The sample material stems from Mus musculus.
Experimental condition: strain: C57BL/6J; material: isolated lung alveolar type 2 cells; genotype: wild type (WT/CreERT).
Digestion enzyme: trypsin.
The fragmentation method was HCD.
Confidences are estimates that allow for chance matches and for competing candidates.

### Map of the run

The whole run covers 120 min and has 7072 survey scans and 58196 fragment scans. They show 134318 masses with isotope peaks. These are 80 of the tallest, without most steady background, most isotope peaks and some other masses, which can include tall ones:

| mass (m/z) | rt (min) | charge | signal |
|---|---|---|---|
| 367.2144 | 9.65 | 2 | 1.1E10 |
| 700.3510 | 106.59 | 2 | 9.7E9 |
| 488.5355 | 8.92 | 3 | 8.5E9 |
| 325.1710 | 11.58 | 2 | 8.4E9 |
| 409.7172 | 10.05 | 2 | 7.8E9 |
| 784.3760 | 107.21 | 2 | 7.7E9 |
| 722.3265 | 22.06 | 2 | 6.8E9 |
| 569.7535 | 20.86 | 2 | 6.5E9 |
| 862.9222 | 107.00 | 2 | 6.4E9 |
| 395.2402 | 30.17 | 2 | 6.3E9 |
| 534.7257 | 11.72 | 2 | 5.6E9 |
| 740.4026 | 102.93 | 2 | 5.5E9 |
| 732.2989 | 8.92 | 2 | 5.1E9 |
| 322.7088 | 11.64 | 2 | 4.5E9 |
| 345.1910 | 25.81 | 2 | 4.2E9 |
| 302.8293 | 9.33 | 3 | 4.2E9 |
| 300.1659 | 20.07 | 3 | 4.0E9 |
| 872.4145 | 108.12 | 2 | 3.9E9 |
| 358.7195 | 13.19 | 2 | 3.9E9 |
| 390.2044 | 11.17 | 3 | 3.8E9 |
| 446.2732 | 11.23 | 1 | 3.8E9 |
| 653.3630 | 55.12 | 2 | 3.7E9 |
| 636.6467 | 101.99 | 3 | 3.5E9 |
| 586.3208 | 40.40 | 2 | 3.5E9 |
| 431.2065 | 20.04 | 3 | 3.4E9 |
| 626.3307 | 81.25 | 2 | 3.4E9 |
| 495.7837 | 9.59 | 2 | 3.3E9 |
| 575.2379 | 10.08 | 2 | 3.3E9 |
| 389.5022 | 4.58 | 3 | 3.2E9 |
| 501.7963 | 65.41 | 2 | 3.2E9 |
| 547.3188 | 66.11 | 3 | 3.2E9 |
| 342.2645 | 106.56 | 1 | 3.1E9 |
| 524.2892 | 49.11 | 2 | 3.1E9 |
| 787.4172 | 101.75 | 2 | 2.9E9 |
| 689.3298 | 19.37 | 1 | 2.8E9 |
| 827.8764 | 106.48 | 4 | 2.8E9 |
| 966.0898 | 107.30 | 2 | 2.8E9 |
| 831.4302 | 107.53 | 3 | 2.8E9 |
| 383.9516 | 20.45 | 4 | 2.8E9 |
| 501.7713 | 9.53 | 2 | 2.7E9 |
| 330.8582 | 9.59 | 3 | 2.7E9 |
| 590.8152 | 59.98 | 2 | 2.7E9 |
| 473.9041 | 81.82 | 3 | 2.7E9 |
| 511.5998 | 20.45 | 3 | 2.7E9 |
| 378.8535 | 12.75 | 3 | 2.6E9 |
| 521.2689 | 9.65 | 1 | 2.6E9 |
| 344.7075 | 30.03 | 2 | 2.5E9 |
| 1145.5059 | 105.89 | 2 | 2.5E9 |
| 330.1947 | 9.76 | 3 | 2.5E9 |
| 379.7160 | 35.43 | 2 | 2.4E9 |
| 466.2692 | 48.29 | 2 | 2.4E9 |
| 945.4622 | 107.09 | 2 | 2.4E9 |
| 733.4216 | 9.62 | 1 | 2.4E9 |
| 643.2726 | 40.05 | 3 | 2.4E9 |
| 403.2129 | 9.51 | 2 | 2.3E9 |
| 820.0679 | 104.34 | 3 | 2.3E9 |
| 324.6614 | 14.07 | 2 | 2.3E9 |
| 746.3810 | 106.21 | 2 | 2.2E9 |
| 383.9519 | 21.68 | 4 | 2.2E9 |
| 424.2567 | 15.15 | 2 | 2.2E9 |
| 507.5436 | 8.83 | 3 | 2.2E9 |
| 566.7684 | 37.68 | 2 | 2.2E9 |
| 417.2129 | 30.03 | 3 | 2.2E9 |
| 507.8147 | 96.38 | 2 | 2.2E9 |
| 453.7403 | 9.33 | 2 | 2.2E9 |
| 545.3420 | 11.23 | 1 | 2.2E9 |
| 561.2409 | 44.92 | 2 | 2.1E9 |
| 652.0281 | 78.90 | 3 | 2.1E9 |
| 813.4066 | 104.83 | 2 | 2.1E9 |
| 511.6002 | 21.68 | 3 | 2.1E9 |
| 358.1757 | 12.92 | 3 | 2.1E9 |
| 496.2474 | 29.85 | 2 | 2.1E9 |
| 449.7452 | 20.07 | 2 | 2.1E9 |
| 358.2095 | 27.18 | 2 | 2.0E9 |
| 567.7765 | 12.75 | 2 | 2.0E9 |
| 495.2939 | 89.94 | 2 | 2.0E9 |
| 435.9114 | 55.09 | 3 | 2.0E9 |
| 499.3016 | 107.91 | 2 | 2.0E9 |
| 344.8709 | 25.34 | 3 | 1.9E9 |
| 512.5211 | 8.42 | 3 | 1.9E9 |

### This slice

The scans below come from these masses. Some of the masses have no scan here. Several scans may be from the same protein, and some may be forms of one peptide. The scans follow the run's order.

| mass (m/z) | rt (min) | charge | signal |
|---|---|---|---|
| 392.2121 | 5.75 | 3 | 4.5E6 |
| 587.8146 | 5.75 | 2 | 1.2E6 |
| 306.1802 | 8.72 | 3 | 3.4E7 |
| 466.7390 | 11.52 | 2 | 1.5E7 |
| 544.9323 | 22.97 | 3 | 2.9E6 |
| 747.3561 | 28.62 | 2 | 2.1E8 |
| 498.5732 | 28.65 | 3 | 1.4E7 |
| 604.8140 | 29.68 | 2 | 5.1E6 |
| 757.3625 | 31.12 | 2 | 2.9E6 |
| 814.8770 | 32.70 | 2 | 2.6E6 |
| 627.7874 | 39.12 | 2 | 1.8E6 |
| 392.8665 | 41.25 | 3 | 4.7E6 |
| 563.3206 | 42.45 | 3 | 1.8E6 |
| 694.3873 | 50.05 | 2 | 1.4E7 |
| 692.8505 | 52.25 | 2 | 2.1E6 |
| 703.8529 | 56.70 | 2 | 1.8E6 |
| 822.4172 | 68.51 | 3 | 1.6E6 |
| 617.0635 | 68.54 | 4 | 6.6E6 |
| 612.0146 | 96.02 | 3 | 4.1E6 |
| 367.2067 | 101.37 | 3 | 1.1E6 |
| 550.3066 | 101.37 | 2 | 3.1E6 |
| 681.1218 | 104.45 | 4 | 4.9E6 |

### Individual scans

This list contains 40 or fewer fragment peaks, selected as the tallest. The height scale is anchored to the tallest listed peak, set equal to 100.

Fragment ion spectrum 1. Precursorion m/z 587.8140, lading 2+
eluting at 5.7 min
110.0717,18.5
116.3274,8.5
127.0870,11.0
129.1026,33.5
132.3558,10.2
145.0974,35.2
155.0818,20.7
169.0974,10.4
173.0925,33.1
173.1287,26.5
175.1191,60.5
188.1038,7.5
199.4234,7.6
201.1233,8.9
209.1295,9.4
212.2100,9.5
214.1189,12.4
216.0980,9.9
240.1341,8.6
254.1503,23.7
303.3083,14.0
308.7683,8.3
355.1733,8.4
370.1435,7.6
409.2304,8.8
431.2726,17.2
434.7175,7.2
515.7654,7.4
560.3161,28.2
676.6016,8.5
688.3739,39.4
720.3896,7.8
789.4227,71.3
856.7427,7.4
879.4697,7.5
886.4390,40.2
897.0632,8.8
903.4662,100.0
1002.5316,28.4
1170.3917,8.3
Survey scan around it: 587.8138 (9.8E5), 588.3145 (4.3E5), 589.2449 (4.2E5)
Sequence: ATVNTQEQKR, 0.99
Source protein: Dual specificity mitogen-activated protein kinase kinase 3 (Map2k3, O09110)
Fragment annotation: 145.0974 = a2, 155.0818 = b2-H2O, 173.0925 = b2, 173.1287 = internal TV-CO, 175.1191 = y1, 188.1038 = internal NT-CO, 201.1233 = internal TV, 214.1189 = internal VN, 216.0980 = internal NT, 254.1503 = b3-H2O, 431.2726 = y3, 560.3161 = y4, 688.3739 = y5, 789.4227 = y6, 886.4390 = y7-NH3, 903.4662 = y7, 1002.5316 = y8

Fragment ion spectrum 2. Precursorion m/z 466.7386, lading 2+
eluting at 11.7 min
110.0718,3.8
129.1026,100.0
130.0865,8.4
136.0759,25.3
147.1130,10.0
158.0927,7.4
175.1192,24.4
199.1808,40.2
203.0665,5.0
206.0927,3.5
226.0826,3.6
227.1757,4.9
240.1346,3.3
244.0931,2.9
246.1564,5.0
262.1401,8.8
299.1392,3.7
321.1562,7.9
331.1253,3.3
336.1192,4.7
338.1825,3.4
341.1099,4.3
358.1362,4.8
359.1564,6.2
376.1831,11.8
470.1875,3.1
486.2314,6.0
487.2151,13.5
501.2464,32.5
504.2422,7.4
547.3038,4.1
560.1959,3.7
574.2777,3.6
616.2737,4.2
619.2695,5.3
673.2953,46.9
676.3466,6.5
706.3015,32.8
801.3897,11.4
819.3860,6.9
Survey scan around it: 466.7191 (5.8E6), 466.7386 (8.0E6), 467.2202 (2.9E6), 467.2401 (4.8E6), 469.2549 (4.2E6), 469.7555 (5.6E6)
Sequence: LLSDQNDK, 0.99
Source protein: Lamin-B2 (Lmnb2, P21619)
Fragment annotation: 129.1026 = y1-H2O, 130.0865 = y1-NH3, 147.1130 = y1, 199.1808 = a2, 227.1757 = b2, 262.1401 = y2, 331.1253 = internal SDQ, 358.1362 = internal DQN, 359.1564 = y3-NH3, 376.1831 = y3, 486.2314 = y4-H2O, 487.2151 = y4-NH3, 504.2422 = y4, 619.2695 = y5, 706.3015 = y6, 819.3860 = y7

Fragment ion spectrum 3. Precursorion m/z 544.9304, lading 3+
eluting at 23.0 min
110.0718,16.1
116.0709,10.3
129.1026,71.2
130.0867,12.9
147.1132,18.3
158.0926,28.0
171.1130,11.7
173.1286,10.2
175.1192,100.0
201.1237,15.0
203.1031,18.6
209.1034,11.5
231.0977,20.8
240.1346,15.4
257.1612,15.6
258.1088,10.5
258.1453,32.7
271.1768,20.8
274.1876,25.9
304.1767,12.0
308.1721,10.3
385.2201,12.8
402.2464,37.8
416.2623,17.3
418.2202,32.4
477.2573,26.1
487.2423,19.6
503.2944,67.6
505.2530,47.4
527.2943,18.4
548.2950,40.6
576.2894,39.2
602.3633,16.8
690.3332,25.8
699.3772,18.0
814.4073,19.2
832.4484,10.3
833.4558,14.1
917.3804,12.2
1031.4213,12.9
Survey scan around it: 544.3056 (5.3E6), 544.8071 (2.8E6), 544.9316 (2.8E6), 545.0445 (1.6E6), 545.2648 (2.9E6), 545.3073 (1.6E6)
Sequence: RFNSANEDN[-17.0265]VTQVR, 0.70 / anything else, 0.30
Source protein: Catalase (Cat, P24270), if the peptide is right
Fragment annotation: 158.0926 = y1-NH3, 173.1286 = internal VT-CO, 175.1192 = y1, 201.1237 = internal VT, 257.1612 = y2-NH3, 274.1876 = y2, 304.1767 = b2, 385.2201 = y3-NH3, 402.2464 = y3, 418.2202 = b3, 477.2573 = a4, 487.2423 = b4-H2O, 503.2944 = y4, 505.2530 = b4, 548.2950 = a5, 576.2894 = b5, 602.3633 = y5, 690.3332 = b6, 699.3772 = y6, 814.4073 = y7, 917.3804 = b8-NH3, 1031.4213 = b9

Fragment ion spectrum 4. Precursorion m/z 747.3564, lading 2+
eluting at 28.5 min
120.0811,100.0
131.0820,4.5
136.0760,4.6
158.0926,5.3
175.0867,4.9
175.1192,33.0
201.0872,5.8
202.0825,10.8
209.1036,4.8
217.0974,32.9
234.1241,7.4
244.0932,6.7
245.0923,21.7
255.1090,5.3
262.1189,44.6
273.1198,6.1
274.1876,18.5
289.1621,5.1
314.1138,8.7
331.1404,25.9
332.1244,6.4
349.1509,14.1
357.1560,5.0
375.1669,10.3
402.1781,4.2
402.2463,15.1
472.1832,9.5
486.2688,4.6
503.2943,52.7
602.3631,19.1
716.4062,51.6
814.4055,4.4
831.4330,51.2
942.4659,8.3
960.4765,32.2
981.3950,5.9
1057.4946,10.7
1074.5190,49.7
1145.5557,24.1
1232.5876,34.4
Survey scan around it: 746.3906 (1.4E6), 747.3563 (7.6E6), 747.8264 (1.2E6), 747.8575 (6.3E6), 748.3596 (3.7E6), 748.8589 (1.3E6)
Sequence: FNSANEDNVTQVR, 0.99
Source protein: Catalase (Cat, P24270)
Fragment annotation: 120.0811 = imm(F), 158.0926 = y1-NH3, 175.1192 = y1, 202.0825 = internal NS, 234.1241 = a2, 244.0932 = internal NE, 245.0923 = b2-NH3, 255.1090 = internal NSA-H2O, 262.1189 = b2, 273.1198 = internal NSA, 274.1876 = y2, 331.1404 = b3-H2O, 332.1244 = b3-NH3, 349.1509 = b3, 402.1781 = b4-H2O, 402.2463 = y3, 486.2688 = y4-NH3, 503.2943 = y4, 602.3631 = y5, 716.4062 = y6, 814.4055 = y7-NH3, 831.4330 = y7, 942.4659 = y8-H2O, 960.4765 = y8, 1057.4946 = y9-NH3, 1074.5190 = y9, 1145.5557 = y10, 1232.5876 = y11

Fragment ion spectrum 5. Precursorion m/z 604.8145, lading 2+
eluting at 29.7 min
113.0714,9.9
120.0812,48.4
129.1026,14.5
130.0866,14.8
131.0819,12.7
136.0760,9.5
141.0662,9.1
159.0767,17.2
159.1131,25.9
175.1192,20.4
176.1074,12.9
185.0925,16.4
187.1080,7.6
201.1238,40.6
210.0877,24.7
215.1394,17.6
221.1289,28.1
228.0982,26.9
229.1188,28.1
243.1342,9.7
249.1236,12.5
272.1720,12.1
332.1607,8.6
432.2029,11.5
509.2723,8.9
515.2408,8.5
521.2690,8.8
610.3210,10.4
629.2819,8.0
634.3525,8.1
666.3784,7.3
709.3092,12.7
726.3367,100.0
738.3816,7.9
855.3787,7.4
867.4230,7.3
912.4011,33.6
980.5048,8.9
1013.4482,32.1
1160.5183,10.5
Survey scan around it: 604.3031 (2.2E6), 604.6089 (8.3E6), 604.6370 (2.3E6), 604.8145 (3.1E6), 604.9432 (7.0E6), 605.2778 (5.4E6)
Sequence: VELEQTYQAK, 0.99
Source protein: Lamin-B2 (Lmnb2, P21619)
Fragment annotation: 129.1026 = y1-H2O, 130.0866 = y1-NH3, 136.0760 = imm(Y), 201.1238 = a2, 229.1188 = b2, 509.2723 = y4, 610.3210 = y5, 738.3816 = y6, 867.4230 = y7, 980.5048 = y8

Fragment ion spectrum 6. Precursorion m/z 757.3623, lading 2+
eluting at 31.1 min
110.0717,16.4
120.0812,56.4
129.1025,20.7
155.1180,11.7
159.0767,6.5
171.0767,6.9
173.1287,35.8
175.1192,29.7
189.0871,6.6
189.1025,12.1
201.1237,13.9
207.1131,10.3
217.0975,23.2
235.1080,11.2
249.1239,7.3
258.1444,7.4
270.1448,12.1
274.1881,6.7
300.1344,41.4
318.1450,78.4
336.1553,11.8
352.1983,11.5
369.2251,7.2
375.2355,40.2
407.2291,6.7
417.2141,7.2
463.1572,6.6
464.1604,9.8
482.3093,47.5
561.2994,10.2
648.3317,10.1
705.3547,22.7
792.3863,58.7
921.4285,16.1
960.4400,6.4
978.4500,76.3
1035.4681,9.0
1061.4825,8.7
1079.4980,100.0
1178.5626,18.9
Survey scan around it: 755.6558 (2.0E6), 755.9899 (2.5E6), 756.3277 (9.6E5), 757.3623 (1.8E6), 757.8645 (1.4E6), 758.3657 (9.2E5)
Sequence: FSTVTGESGSADTVR, 0.99
Source protein: Catalase (Cat, P24270)
Fragment annotation: 120.0812 = imm(F), 159.0767 = internal TG, 171.0767 = internal ST-H2O, 173.1287 = internal TV-CO, 175.1192 = y1, 189.0871 = internal ST, 201.1237 = internal TV, 207.1131 = a2, 217.0975 = b2-H2O, 235.1080 = b2, 258.1444 = internal VTG, 274.1881 = y2, 318.1450 = b3-H2O, 336.1553 = b3, 375.2355 = y3, 417.2141 = b4-H2O, 561.2994 = y5, 648.3317 = y6, 705.3547 = y7, 792.3863 = y8, 921.4285 = y9, 960.4400 = y10-H2O, 978.4500 = y10, 1061.4825 = y11-H2O, 1079.4980 = y11, 1178.5626 = y12

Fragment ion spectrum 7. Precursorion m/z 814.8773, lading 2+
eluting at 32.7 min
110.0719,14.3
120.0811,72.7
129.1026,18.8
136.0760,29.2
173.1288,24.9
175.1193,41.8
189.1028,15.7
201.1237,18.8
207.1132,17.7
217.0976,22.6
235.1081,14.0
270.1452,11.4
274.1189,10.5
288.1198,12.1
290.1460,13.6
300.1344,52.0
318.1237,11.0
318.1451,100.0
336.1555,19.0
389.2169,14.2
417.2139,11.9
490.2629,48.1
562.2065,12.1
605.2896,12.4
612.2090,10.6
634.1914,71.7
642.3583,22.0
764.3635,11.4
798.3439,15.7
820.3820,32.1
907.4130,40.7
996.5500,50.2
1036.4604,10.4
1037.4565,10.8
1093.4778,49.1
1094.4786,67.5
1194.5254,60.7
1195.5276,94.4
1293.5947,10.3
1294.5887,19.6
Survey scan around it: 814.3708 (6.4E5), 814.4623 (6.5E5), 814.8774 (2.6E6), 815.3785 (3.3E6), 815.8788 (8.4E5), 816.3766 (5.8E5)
Relative to scan 6, this peptide measures about 115.03 Da heavier. The peaks in common include scan 6's b2 and b3. Moved by the same mass: scan 6's y1 to 290.1460 (y2 here), y2 to 389.2169 (y3 here), y3 to 490.2629 (y4 here), y7 to 820.3820 (y8 here), y8 to 907.4130 (y9 here).
Sequence: FSTVTGESGSADTVRD, 0.99
Source protein: Catalase (Cat, P24270)
Fragment annotation: 120.0811 = imm(F), 173.1288 = internal TV-CO, 201.1237 = internal TV, 207.1132 = a2, 217.0976 = b2-H2O, 235.1081 = b2, 288.1198 = internal TGE, 290.1460 = y2, 318.1451 = b3-H2O, 336.1555 = b3, 389.2169 = y3, 417.2139 = b4-H2O, 490.2629 = y4, 605.2896 = y5, 820.3820 = y8, 907.4130 = y9, 1036.4604 = y10, 1037.4565 = y10+i, 1093.4778 = y11, 1194.5254 = y12, 1293.5947 = y13

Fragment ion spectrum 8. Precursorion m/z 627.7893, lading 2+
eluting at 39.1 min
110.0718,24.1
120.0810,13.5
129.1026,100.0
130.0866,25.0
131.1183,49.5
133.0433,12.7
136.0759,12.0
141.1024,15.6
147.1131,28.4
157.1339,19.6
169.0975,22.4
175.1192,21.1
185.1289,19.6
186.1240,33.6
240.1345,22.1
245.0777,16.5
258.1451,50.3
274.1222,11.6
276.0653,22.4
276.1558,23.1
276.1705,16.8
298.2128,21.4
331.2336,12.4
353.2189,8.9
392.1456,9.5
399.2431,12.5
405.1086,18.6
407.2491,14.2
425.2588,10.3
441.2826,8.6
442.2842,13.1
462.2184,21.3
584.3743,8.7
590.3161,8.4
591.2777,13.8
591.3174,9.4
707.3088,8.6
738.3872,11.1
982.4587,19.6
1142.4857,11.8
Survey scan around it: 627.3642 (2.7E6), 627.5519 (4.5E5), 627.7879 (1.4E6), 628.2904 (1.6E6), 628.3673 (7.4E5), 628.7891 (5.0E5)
Sequence: none found

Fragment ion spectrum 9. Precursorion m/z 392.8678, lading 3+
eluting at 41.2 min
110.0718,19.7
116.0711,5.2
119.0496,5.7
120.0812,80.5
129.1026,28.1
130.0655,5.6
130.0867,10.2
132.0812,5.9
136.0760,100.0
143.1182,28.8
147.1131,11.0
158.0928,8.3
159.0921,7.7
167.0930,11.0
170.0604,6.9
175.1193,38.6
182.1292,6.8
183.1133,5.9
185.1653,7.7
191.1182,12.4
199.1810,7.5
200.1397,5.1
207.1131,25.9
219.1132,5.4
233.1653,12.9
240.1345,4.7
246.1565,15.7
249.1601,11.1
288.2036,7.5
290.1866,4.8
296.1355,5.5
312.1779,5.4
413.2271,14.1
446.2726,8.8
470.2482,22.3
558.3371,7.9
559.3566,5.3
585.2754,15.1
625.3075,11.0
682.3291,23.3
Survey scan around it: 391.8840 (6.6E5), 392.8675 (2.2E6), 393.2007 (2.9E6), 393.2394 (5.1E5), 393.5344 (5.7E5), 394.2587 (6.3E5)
Sequence: LFAYPD[+57.0215]THR, 0.40 / LFAYPDTH[+57.0215]R, 0.20 / [+57.0215]-LFAYPDTHR, 0.15 / anything else, 0.25
The peaks do not settle the modification site.
Source protein: Catalase (Cat, P24270), if the peptide is right
Fragment annotation (best match): 110.0718 = imm(H), 120.0812 = imm(F), 136.0760 = imm(Y), 158.0928 = y1-NH3, 175.1193 = y1, 191.1182 = internal FA-CO, 219.1132 = internal FA, 233.1653 = a2, 312.1779 = y2, 413.2271 = y3, 585.2754 = y4, 682.3291 = y5

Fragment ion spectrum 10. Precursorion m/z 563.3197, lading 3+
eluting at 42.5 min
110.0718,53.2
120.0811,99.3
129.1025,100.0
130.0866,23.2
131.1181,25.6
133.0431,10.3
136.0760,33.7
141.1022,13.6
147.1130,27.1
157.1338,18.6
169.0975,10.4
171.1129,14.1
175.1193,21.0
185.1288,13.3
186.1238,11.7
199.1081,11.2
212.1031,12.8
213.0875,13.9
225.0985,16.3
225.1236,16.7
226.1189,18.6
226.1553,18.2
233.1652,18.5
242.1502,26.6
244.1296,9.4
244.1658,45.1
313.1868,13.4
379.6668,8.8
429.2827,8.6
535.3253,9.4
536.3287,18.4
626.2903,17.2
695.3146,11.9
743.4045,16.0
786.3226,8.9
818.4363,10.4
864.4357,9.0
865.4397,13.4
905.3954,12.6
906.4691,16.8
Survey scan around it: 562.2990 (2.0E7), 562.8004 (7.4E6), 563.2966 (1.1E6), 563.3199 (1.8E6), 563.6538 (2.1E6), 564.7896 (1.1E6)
Sequence: IQALLDKYNAEK[+57.0215]PK, 0.75 / anything else, 0.25
Source protein: Catalase (Cat, P24270), if the peptide is right
Fragment annotation: 129.1025 = y1-H2O, 130.0866 = y1-NH3, 136.0760 = imm(Y), 147.1130 = y1, 225.1236 = b2-NH3, 226.1553 = y2-H2O, 242.1502 = b2, 244.1658 = y2, 313.1868 = b3, 429.2827 = y3, 743.4045 = y6, 906.4691 = y7

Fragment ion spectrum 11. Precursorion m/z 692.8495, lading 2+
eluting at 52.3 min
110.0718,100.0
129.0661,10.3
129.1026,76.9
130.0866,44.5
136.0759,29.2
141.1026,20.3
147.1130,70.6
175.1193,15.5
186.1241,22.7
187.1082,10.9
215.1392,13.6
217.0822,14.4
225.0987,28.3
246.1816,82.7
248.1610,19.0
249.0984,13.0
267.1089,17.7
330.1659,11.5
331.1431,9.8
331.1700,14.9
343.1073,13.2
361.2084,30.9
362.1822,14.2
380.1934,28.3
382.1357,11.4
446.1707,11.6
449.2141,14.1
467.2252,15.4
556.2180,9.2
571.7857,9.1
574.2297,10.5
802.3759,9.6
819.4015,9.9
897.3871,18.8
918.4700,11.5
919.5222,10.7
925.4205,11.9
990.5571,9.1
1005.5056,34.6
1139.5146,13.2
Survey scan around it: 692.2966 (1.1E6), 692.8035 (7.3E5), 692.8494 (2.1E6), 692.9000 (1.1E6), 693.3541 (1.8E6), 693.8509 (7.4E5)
Sequence: LEHSVQC[+57.0215]AVDVK, 0.99
Source protein: Catalase (Cat, P24270)
Fragment annotation: 110.0718 = imm(H), 129.1026 = y1-H2O, 130.0866 = y1-NH3, 147.1130 = y1, 187.1082 = internal SV, 215.1392 = a2, 225.0987 = internal HS, 246.1816 = y2, 249.0984 = internal EH-H2O, 267.1089 = internal EH, 331.1431 = internal C[+57.0215]AV, 361.2084 = y3, 362.1822 = b3-H2O, 380.1934 = b3, 446.1707 = internal C[+57.0215]AVD, 449.2141 = b4-H2O, 467.2252 = b4, 571.7857 = y10(2+), 802.3759 = y7-NH3, 819.4015 = y7, 918.4700 = y8, 925.4205 = b8, 1005.5056 = y9, 1139.5146 = b10

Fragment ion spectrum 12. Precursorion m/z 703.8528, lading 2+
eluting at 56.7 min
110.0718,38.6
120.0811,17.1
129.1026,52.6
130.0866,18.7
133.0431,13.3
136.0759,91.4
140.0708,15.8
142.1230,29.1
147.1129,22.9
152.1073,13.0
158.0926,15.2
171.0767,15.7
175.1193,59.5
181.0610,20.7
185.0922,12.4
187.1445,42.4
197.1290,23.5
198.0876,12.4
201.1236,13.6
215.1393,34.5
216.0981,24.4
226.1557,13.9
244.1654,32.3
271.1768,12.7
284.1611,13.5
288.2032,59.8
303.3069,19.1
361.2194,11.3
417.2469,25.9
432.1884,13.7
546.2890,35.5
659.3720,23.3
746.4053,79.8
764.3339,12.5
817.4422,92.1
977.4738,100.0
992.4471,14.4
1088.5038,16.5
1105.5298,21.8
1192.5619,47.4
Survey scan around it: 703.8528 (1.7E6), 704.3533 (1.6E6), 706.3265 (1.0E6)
Sequence: LTSQC[+57.0215]ASLEELR, 0.99
Source protein: Protein adenylyltransferase SelO, mitochondrial (Selenoo, Q9DBC0)
Fragment annotation: 133.0431 = imm(C(cam)), 158.0926 = y1-NH3, 175.1193 = y1, 187.1445 = a2, 197.1290 = b2-H2O, 198.0876 = internal SQ-H2O, 201.1236 = internal SL, 215.1393 = b2, 216.0981 = internal SQ, 271.1768 = y2-NH3, 284.1611 = b3-H2O, 288.2032 = y2, 417.2469 = y3, 432.1884 = internal C[+57.0215]ASL, 546.2890 = y4, 659.3720 = y5, 746.4053 = y6, 817.4422 = y7, 977.4738 = y8, 1088.5038 = y9-NH3, 1105.5298 = y9, 1192.5619 = y10

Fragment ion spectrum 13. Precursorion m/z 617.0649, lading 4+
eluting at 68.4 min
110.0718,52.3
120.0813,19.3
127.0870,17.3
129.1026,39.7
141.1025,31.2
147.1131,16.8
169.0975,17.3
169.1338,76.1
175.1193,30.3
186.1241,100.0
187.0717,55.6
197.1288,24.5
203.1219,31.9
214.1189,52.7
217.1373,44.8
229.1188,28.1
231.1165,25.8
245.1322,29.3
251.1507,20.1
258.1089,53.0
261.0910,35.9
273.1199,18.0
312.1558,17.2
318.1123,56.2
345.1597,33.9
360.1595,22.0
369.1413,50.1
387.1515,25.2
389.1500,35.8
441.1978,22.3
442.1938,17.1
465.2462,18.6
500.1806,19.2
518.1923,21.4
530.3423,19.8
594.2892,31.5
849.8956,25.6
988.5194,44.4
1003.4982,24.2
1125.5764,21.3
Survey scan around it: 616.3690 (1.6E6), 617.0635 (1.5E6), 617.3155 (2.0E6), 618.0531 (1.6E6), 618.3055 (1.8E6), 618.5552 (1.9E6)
Sequence: NVMLLPVGSADDGAHSQNEKLNR, 0.90
Source protein: Cytosolic non-specific dipeptidase (Cndp2, Q9D1A2)
Fragment annotation: 110.0718 = imm(H), 175.1193 = y1, 186.1241 = a2, 214.1189 = b2, 345.1597 = b3, 530.3423 = y4, 849.8956 = y16(2+), 988.5194 = y8, 1125.5764 = y9

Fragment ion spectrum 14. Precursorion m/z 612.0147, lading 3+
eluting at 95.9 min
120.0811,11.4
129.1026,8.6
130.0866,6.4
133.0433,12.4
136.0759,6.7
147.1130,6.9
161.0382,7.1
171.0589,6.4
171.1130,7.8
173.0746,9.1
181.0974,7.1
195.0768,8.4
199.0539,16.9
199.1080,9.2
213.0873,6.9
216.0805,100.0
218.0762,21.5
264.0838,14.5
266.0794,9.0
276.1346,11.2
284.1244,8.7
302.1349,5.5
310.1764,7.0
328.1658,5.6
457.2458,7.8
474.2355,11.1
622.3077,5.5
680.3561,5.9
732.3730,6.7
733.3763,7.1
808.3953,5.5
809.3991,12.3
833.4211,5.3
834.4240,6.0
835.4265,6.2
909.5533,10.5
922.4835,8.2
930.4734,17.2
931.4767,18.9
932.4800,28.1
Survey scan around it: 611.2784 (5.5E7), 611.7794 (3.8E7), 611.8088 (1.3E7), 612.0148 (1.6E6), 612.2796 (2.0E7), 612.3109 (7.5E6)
Sequence: VVGAWDPTVPVAEIKPR, 0.60 / HEVSPLQNAEVTLIRK, 0.05 / anything else, 0.35
Another sequence also explains some of the peaks.
Source protein: Glutathione peroxidase 7 (Gpx7, Q99LJ6), if the peptide is right
Fragment annotation (best match): 808.3953 = b8-H2O, 909.5533 = y8
Another precursor seems to contribute: C[+57.0215]MPTFQFYK/2 at m/z 611.28, with 147.1130 = y1, 310.1764 = y2, 457.2458 = y3, 732.3730 = y5, 833.4211 = y6, 930.4734 = y7

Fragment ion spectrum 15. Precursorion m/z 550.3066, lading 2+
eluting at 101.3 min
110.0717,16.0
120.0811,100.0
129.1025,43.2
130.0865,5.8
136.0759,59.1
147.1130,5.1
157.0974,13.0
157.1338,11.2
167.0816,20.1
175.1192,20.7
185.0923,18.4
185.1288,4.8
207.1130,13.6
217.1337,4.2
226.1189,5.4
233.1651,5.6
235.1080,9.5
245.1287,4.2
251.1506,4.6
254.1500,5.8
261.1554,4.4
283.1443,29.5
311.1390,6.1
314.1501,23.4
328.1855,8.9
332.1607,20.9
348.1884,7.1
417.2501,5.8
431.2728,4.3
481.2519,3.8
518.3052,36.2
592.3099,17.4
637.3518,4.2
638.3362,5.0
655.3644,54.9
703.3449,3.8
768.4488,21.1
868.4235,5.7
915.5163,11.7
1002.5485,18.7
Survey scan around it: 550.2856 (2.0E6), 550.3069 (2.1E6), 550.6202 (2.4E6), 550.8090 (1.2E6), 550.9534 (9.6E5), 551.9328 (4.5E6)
Sequence: PSFIHSQKR, 0.99
Source protein: Catalase (Cat, P24270)
Fragment annotation: 110.0717 = imm(H), 120.0811 = imm(F), 157.0974 = a2, 167.0816 = b2-H2O, 175.1192 = y1, 185.0923 = b2, 207.1130 = internal SF-CO, 235.1080 = internal SF, 251.1506 = internal IH, 314.1501 = b3-H2O, 328.1855 = y5(2+), 332.1607 = b3, 431.2728 = y3, 481.2519 = internal HSQK, 518.3052 = y4, 637.3518 = y5-H2O, 638.3362 = y5-NH3, 655.3644 = y5, 768.4488 = y6, 915.5163 = y7, 1002.5485 = y8

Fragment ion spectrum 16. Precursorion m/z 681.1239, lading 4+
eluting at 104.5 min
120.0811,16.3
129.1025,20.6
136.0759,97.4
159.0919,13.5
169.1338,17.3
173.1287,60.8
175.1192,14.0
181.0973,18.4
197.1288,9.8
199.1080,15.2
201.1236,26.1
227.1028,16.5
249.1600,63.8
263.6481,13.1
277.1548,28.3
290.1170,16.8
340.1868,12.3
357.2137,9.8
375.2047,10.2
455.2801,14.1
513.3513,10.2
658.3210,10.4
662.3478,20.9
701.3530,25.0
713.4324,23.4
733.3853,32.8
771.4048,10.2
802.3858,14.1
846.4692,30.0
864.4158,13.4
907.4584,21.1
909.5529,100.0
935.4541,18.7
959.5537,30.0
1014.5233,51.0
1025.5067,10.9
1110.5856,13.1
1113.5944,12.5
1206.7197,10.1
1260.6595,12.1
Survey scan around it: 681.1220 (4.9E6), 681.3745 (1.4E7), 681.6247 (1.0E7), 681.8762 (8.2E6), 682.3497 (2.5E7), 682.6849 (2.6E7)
Sequence: YLVDPDGKVVGAWDPTVPVAEIKPR, 0.90
Source protein: Glutathione peroxidase 7 (Gpx7, Q99LJ6)
Fragment annotation: 136.0759 = imm(Y), 159.0919 = imm(W), 175.1192 = y1, 249.1600 = a2, 277.1548 = b2, 455.2801 = y8(2+), 513.3513 = y4, 713.4324 = y6, 909.5529 = y8, 1206.7197 = y11

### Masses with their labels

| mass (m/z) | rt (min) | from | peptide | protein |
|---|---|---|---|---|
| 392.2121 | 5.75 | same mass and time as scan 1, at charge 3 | ATVNTQEQKR | Map2k3 |
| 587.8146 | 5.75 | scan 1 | ATVNTQEQKR | Map2k3 |
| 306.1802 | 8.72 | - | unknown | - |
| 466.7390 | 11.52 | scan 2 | LLSDQNDK | Lmnb2 |
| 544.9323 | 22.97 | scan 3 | RFNSANEDN[-17.0265]VTQVR (uncertain) | Cat, if the peptide is right |
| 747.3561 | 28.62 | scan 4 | FNSANEDNVTQVR | Cat |
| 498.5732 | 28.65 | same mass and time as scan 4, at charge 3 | FNSANEDNVTQVR | Cat |
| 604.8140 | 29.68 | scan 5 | VELEQTYQAK | Lmnb2 |
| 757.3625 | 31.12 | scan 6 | FSTVTGESGSADTVR | Cat |
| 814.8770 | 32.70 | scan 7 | FSTVTGESGSADTVRD | Cat |
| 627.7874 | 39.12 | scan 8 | unknown | - |
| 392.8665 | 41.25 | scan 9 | LFAYPD[+57.0215]THR (only a guess) | Cat, if the peptide is right |
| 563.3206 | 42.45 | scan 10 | IQALLDKYNAEK[+57.0215]PK (uncertain) | Cat, if the peptide is right |
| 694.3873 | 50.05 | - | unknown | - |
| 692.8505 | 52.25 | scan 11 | LEHSVQC[+57.0215]AVDVK | Cat |
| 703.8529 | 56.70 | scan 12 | LTSQC[+57.0215]ASLEELR | Selenoo |
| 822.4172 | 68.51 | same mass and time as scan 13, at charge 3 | NVMLLPVGSADDGAHSQNEKLNR | Cndp2 |
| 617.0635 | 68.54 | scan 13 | NVMLLPVGSADDGAHSQNEKLNR | Cndp2 |
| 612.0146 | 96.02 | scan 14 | VVGAWDPTVPVAEIKPR (uncertain) | Gpx7, if the peptide is right |
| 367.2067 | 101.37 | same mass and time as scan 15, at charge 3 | PSFIHSQKR | Cat |
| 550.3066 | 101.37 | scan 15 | PSFIHSQKR | Cat |
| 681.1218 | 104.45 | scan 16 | YLVDPDGKVVGAWDPTVPVAEIKPR | Gpx7 |

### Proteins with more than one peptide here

- Scans 2 and 5: 2 peptides of Lamin-B2 (Lmnb2, P21619). These scans cover residues 254-263 and 269-276 of its 596 residues.
- Scans 4, 6, 7, 11 and 15: 5 peptides of Catalase (Cat, P24270). These scans cover residues 113-128, 162-170, 419-430 and 432-444 of its 527 residues. Scans 3, 9 and 10 may belong here too.